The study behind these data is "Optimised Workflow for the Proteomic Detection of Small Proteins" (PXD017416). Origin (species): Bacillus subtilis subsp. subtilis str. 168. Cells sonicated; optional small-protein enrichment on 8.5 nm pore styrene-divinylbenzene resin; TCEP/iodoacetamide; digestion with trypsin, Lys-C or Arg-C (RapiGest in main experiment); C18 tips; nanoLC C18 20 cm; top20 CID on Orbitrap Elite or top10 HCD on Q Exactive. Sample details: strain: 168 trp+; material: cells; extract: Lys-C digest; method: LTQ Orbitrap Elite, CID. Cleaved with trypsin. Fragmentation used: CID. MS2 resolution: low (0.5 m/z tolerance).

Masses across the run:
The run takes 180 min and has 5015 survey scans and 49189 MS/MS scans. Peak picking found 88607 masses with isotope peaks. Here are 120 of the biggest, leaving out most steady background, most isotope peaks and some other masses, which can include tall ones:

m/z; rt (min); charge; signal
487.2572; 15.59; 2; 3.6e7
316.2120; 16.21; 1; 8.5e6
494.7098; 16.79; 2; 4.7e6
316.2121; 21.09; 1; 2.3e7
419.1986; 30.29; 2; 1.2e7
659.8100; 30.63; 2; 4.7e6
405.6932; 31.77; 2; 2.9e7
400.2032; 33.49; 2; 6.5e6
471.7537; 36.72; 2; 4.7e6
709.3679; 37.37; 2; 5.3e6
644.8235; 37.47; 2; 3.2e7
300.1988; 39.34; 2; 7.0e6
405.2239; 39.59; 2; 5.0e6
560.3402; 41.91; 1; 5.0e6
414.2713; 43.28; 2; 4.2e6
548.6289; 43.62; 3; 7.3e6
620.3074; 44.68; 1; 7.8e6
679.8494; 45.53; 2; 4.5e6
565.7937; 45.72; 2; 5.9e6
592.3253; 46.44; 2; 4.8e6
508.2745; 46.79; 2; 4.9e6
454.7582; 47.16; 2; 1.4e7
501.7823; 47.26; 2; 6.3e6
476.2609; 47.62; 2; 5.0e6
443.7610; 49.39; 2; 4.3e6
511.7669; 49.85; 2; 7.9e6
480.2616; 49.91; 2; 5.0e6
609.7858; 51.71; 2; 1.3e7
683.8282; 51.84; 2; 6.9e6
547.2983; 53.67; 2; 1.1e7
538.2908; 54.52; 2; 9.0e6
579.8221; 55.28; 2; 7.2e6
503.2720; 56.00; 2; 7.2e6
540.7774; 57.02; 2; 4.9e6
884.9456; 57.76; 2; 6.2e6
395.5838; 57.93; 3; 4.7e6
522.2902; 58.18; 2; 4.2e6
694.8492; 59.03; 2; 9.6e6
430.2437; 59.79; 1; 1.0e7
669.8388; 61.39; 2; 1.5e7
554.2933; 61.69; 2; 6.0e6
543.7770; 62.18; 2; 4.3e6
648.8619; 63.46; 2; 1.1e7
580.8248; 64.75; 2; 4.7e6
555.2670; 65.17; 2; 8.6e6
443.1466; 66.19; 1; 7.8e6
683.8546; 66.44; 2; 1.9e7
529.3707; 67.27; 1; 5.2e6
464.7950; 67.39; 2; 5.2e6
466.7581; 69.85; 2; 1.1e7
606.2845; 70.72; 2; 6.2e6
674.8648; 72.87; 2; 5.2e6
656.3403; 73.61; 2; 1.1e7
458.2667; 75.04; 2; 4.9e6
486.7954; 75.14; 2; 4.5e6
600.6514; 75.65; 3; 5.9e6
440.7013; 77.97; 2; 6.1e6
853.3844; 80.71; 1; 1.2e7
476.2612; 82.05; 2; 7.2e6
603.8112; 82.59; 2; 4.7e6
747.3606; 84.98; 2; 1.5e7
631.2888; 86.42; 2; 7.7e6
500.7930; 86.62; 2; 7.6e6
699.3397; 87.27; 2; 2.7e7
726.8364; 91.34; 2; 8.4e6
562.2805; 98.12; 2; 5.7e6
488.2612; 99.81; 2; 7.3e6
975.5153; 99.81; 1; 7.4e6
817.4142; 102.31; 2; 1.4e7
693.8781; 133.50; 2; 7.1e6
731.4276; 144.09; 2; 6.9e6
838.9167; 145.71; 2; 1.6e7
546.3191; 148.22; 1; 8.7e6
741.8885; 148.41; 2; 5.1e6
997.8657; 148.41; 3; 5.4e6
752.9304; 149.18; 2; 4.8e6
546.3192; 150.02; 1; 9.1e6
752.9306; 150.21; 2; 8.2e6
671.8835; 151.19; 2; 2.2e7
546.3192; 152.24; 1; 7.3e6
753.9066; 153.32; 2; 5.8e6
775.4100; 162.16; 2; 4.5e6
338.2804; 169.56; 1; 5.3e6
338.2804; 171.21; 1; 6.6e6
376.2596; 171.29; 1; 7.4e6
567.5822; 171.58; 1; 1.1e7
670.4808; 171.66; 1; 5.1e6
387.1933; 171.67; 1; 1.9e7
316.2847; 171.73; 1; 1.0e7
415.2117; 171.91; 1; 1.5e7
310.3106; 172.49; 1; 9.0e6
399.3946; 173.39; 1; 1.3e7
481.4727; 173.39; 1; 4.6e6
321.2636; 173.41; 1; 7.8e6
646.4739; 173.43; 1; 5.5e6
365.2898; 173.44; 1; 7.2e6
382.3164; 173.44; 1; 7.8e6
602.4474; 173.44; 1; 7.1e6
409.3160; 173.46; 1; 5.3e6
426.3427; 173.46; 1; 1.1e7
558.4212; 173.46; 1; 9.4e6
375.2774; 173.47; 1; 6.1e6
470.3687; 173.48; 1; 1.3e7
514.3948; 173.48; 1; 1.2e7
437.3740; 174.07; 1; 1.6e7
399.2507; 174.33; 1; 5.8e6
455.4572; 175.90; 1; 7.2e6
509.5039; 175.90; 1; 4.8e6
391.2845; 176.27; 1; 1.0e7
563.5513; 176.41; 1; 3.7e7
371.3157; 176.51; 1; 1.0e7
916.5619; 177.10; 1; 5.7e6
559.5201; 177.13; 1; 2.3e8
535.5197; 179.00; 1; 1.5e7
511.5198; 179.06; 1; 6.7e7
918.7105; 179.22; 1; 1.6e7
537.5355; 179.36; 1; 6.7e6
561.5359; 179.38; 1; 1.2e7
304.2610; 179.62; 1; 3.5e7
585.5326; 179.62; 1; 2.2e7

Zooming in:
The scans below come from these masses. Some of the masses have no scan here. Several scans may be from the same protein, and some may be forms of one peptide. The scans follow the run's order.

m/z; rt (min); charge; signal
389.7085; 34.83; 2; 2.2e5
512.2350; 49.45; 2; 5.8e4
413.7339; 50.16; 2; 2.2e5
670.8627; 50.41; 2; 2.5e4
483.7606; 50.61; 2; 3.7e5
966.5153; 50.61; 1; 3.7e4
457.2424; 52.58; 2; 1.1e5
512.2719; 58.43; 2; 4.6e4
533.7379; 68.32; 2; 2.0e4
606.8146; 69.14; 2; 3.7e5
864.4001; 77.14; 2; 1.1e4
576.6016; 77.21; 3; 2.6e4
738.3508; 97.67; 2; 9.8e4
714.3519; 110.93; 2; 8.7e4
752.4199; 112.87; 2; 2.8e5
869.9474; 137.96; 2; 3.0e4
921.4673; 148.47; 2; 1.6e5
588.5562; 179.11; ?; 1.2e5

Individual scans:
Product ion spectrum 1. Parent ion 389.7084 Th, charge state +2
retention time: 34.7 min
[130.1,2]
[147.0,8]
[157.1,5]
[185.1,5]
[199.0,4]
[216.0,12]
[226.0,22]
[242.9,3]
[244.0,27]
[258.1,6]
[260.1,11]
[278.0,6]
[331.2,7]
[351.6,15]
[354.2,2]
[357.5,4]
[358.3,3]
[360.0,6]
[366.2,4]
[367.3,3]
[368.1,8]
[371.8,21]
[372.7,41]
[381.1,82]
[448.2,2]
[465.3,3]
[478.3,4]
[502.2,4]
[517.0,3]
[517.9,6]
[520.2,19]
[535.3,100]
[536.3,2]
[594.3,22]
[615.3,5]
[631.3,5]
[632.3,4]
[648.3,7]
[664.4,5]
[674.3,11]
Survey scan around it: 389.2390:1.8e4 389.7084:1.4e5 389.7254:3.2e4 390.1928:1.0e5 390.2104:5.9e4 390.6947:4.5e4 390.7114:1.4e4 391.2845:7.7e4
Fragment assignments:
y1	147.0
y2	260.1
y3	331.2
y4	478.3
y5	535.3
y6	664.4
b2	244.0
b4	448.2
y1-NH3	130.1
b2-H2O	226.0
b5-NH3	502.2
b6-NH3	615.3
a2	216.0
precursor-H2O^2+	381.1
y5 M+1	536.3
Suggested sequence: NEGFAIK - 99%

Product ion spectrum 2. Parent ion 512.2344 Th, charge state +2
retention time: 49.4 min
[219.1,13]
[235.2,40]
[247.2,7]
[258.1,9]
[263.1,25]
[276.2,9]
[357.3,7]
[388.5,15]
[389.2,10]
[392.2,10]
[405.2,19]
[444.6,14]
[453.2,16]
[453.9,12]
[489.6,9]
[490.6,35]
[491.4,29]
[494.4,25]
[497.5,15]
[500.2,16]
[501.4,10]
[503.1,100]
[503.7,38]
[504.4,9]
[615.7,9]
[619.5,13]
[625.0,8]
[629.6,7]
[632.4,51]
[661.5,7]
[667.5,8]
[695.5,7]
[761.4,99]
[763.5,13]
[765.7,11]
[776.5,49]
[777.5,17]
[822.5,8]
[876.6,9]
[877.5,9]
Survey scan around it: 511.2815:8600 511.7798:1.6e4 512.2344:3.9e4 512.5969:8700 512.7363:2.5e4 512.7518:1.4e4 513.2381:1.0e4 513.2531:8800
Fragment assignments:
y2	276.2
y3	405.2
y5	632.4
y6	761.4
b2	263.1
b3	392.2
b5	619.5
b7	877.5
y2-H2O	258.1
a2	235.2
precursor-H2O^2+	503.1
Suggested sequence: DFENIEEK - 99%

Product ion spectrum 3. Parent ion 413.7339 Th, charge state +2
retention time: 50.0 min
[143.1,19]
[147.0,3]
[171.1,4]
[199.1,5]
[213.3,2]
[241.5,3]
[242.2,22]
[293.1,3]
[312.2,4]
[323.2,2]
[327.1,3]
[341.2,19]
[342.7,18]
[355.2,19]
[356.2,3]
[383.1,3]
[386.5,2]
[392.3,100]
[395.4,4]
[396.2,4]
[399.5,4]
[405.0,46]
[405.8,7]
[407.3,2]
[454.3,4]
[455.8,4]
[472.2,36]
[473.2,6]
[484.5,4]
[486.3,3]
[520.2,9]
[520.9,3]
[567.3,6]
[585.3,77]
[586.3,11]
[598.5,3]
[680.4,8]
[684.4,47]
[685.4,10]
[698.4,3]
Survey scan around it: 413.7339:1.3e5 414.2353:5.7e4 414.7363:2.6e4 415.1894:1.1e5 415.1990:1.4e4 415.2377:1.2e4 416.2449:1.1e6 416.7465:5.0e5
Fragment assignments:
y1	147.0
y3	341.2
y4	472.2
y5	585.3
y6	684.4
y6^2+	342.7
b1	143.1
b2	242.2
b3	355.2
b4	486.3
b6	680.4
y3-H2O	323.2
y5-H2O	567.3
a3	327.1
precursor-H2O^2+	405.0
b3 M+1	356.2
y4 M+1	473.2
y5 M+1	586.3
y6 M+1	685.4
Suggested sequence: (+43.01)-VVIMGHK - 85%

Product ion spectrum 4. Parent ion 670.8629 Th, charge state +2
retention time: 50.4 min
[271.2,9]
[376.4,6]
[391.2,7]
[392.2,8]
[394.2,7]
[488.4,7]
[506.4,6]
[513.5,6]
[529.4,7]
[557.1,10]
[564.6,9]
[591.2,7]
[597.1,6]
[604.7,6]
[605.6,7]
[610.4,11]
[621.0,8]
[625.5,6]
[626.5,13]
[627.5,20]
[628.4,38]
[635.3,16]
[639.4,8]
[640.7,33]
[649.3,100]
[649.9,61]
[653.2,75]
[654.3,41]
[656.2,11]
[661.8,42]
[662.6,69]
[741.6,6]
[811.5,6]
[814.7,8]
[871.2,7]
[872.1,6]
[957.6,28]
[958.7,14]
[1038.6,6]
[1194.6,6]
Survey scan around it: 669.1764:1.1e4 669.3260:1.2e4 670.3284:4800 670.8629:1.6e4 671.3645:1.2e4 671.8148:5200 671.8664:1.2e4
Fragment assignments:
y3	376.4
y4	513.5
y5	626.5
y6	741.6
y8	957.6
y10^2+	564.6
y11^2+	621.0
b3	271.2
b11	1194.6
b8-NH3	811.5
a10	1038.6
precursor-H2O^2+	661.8
y8 M+1	958.7
Suggested sequence: (+43.01)-GLGISEDLHTKK - 60%

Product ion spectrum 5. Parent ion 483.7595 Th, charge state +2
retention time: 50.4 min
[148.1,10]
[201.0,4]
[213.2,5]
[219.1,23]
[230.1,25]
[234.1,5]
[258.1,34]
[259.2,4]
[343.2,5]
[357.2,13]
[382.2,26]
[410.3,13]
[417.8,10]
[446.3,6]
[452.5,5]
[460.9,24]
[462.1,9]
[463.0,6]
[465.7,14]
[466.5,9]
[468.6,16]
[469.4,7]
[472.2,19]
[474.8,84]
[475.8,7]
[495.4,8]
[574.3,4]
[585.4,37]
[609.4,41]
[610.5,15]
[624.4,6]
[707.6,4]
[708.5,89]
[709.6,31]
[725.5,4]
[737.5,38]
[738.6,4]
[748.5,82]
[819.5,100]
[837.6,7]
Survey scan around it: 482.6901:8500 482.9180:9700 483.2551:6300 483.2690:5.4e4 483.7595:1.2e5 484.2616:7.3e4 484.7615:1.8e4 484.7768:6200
Fragment assignments:
y1	148.1
y2	219.1
y3	382.2
y4	495.4
y5	624.4
b3	343.2
b4	472.2
b5	585.4
b6	748.5
b7	819.5
b7^2+	410.3
precursor-H2O^2+	474.8
Suggested sequence: KLTELYAE - 99%

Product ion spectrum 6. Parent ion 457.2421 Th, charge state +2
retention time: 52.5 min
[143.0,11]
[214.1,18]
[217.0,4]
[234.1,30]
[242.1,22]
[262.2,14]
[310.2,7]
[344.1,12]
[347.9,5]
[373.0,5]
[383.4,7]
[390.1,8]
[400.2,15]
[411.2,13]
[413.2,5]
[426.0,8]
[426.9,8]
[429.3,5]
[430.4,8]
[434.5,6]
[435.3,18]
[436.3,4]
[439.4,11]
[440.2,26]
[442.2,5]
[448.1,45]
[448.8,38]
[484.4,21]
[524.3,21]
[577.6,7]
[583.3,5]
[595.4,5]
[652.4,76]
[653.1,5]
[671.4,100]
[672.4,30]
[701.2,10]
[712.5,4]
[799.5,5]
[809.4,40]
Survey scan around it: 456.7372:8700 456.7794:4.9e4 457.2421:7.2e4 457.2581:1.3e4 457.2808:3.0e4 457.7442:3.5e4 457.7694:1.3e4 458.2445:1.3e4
Fragment assignments:
y2	310.2
y3	411.2
y4	524.3
y5	652.4
y6	799.5
y6^2+	400.2
b2	262.2
b3	390.1
b3-NH3	373.0
a2	234.1
precursor-H2O^2+	448.1
Suggested sequence: NFQLTYK - 99%

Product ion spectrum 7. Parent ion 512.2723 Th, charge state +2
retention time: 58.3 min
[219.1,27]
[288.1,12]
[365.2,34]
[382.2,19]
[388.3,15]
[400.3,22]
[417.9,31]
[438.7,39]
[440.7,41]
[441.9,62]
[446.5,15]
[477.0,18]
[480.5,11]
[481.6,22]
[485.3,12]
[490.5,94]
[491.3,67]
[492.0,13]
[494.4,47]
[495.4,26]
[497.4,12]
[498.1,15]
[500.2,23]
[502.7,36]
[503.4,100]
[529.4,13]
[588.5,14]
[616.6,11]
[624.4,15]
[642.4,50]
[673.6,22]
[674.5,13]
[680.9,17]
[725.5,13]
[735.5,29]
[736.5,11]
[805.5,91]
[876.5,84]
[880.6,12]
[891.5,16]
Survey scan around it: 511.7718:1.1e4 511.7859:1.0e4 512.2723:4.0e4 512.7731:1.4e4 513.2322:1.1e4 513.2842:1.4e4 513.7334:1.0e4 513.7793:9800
Compared with scan 5, the neutral mass is about 57.03 Da heavier. Shared peaks include scan 5's y2, y3 and y5. Shifted by that mass: that scan's b3 to 400.3, b4 to 529.4, b5 to 642.4, b6 to 805.5, b7 to 876.5.
Fragment assignments:
y2	219.1
y3	382.2
y5	624.4
y6	725.5
b3	400.3
b4	529.4
b5	642.4
b6	805.5
b7	876.5
precursor-H2O^2+	503.4
Suggested sequence: (+57.02)-KLTELYAE - 60%

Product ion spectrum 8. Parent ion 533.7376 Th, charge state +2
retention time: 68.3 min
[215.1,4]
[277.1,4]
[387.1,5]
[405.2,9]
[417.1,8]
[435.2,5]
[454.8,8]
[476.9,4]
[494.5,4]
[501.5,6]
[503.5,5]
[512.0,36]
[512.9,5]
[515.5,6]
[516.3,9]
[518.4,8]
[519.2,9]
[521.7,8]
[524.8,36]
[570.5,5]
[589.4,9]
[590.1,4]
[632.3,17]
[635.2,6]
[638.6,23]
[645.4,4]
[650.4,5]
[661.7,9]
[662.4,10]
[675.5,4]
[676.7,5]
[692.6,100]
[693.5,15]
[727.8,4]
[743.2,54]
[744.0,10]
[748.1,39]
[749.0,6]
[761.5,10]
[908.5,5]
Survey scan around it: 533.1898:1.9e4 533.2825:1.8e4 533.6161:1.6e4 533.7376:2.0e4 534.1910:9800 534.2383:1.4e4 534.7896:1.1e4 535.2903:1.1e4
Relative to scan 2, this peptide measures about 43.01 Da heavier. Recurring here: that scan's y3, y5 and y6. Shifted by that mass: scan 2's b3 to 435.2, b5 to 662.4.
Fragment assignments:
y3	405.2
y4	518.4
y5	632.3
y6	761.5
y7	908.5
y7^2+	454.8
b3	435.2
b5	662.4
b3-H2O	417.1
b5-NH3	645.4
precursor-H2O^2+	524.8
Suggested sequence: (+43.01)-DFENIEEK - 85%

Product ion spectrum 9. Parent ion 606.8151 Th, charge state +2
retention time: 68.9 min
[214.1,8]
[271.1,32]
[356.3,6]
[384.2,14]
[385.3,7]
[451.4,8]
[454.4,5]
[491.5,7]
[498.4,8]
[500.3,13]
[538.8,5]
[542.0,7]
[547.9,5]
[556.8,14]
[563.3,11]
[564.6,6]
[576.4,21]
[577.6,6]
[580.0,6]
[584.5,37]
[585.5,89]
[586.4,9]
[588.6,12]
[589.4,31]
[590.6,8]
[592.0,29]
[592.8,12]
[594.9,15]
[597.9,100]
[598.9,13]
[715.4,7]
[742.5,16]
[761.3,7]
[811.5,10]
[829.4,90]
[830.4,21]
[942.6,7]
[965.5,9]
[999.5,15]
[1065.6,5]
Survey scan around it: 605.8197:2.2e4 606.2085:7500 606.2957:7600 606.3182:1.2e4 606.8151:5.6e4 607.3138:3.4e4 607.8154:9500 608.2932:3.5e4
Fragment assignments:
y4	498.4
y6	742.5
y7	829.4
y8	942.6
y9	999.5
y9^2+	500.3
y10^2+	556.8
b2	214.1
b3	271.1
b4	384.2
b7	715.4
b9	965.5
y7-H2O	811.5
y10-H2O^2+	547.9
a4	356.3
precursor-H2O^2+	597.9
y7 M+1	830.4
Suggested sequence: (+43.01)-GLGISEDLHTK - 85%

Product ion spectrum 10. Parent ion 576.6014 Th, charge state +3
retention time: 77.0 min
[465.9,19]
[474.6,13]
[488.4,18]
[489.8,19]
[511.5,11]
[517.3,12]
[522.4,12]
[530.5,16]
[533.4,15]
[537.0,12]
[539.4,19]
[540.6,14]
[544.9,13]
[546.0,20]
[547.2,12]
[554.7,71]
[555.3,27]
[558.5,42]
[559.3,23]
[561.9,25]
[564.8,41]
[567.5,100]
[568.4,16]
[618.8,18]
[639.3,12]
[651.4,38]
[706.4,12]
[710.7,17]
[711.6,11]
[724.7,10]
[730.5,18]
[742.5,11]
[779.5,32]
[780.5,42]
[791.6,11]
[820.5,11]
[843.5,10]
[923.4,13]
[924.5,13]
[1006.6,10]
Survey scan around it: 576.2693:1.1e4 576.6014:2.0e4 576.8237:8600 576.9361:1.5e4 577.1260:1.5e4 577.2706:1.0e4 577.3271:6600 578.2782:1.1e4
Fragment assignments:
y4	488.4
y5	651.4
y6	780.5
y8^2+	537.0
b8^2+	539.4
b5-NH3	639.3
b7-H2O^2+	465.9
b12^2+ or y12-H2O^2+	791.6
Suggested sequence: QNHFEYEEYEVLK - 90%

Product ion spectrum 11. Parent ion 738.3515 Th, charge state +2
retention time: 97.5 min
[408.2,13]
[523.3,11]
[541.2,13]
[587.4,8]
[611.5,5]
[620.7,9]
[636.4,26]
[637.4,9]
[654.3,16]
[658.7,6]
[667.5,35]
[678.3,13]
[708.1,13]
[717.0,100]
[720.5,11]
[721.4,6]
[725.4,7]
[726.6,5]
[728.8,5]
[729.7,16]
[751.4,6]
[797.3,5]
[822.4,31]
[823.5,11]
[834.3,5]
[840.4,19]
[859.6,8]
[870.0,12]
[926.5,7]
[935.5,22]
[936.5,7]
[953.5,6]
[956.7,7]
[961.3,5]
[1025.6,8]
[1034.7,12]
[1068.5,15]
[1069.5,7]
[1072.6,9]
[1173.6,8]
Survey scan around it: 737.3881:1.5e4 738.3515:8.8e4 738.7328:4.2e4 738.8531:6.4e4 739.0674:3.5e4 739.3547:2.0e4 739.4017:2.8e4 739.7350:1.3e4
Fragment assignments:
y3	408.2
y6	751.4
y7	822.4
y8	935.5
y9	1072.6
y10	1173.6
y10^2+	587.4
y11^2+	667.5
b4	541.2
b5	654.3
b6	725.4
b7	840.4
b8	953.5
b9	1068.5
y4 or b4-H2O	523.3
y5 or b5-H2O	636.4
precursor-H2O^2+	729.7
y7 M+1	823.5
y8 M+1	936.5
b9 M+1	1069.5
Suggested sequence: (+43.01)-VC(+57.02)THIADLDFNK - 85%

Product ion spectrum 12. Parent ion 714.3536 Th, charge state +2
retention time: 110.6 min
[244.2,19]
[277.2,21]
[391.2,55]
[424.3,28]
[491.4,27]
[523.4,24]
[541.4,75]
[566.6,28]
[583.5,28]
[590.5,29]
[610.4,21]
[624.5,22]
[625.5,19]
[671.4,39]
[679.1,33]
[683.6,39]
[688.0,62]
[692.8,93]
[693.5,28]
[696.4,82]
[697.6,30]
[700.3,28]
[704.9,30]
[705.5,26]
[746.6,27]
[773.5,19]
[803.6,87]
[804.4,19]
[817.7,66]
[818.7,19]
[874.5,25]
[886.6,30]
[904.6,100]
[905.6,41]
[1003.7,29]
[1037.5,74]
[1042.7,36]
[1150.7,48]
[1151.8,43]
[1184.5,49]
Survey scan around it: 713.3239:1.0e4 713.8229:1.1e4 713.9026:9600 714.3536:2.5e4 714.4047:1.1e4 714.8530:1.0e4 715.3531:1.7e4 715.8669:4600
Fragment assignments:
y2	244.2
y3	391.2
y9	1042.7
b7	803.6
b8	874.5
b9	1037.5
b10	1184.5
precursor-H2O^2+	705.5
b7 M+1	804.4
Suggested sequence: (+43.01)-WGVTTSQAYFPK - 35%

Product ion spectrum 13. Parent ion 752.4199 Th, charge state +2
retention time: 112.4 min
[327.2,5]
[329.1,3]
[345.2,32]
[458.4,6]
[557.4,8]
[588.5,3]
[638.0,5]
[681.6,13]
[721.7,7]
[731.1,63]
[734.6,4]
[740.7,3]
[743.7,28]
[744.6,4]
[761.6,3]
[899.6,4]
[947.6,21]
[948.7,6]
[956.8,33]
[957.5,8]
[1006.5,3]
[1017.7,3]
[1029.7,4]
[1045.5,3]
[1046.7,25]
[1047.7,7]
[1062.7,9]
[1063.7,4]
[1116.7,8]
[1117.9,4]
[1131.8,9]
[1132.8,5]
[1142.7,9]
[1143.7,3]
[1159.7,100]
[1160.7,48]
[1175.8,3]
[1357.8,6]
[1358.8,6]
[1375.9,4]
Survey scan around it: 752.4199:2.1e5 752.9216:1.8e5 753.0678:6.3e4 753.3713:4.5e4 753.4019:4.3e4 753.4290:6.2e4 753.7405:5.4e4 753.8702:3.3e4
Fragment assignments: none made
Suggested sequence: unidentified

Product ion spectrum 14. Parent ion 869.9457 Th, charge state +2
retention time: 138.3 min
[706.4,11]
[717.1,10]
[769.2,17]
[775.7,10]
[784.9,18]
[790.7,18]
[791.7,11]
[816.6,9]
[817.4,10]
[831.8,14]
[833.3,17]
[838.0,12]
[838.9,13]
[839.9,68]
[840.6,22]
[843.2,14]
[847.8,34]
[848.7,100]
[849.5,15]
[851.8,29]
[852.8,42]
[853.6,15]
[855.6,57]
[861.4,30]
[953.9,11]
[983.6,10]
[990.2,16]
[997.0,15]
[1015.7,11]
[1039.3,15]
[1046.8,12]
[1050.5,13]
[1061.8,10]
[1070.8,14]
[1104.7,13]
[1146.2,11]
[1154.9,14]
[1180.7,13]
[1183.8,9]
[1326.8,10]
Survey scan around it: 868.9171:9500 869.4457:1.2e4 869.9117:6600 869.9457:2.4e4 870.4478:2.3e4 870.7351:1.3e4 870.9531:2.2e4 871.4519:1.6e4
Fragment assignments:
y10	1050.5
y12	1326.8
b8	1015.7
Suggested sequence: (+43.01)-QLQEFVARFSANASK - 40%

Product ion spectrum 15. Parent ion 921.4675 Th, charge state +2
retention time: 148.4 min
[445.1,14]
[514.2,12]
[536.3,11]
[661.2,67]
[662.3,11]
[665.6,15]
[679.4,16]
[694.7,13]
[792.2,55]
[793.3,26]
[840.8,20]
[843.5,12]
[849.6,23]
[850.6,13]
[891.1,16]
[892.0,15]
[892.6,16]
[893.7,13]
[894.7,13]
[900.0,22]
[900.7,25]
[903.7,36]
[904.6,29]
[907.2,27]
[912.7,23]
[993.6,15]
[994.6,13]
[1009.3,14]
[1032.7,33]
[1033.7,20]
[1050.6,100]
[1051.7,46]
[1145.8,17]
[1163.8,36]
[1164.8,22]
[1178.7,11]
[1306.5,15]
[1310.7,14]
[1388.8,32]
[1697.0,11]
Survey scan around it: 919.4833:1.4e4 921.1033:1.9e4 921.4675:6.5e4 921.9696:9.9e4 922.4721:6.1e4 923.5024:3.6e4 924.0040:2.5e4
Fragment assignments:
y4	536.3
y5	665.6
y7	892.6
y8	993.6
y9	1050.6
y10	1163.8
y11	1310.7
b4	445.1
b6	679.4
b7	792.2
b12	1306.5
y10-H2O	1145.8
b5-H2O	514.2
b6-H2O	661.2
b8 or y15^2+	849.6
precursor-H2O^2+	912.7
b7 M+1	793.3
y9 M+1	1051.7
y10 M+1	1164.8
Suggested sequence: (+43.01)-TVNSSFIGTNLEEFLK - 85%

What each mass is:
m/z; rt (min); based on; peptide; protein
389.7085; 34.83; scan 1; NEGFAIK; yrdC
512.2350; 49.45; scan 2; DFENIEEK; ysdB
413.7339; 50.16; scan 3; (+43.01)-VVIMGHK; ykpA
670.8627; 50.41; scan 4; (+43.01)-GLGISEDLHTKK (uncertain); ykpA, if the peptide is right
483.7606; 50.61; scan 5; KLTELYAE; ykpA
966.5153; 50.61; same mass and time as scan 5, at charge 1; KLTELYAE; ykpA
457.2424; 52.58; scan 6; NFQLTYK; ysdB
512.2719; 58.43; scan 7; (+57.02)-KLTELYAE (uncertain); ykpA, if the peptide is right
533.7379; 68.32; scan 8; (+43.01)-DFENIEEK; ysdB
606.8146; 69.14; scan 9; (+43.01)-GLGISEDLHTK; ykpA
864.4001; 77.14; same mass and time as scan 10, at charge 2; QNHFEYEEYEVLK; ykpA
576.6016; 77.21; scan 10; QNHFEYEEYEVLK; ykpA
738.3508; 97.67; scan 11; (+43.01)-VC(+57.02)THIADLDFNK; ykpA
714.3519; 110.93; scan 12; (+43.01)-WGVTTSQAYFPK (only a guess); ykpA, if the peptide is right
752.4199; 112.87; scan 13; unknown; -
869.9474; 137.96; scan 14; (+43.01)-QLQEFVARFSANASK (only a guess); ykpA, if the peptide is right
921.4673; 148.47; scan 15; (+43.01)-TVNSSFIGTNLEEFLK; yrdC
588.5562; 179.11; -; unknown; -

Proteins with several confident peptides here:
- Scans 1 and 15: 2 peptides of Uncharacterized isochorismatase family protein YrdC (yrdC, O07081). These scans cover residues 65-71 and 86-101 of its 187 residues.
- Scans 2, 6 and 8: 2 peptides of Sigma-w pathway protein YsdB (ysdB, P94520). These scans cover residues 53-59 and 98-105 of its 130 residues.
- Scans 3, 5, 9, 10 and 11: 5 peptides of Uncharacterized ABC transporter ATP-binding protein YkpA (ykpA, O31716). These scans cover residues 71-90, 141-151, 218-229 and 533-540 of its 540 residues. Scans 4, 7, 12 and 14 may belong here too.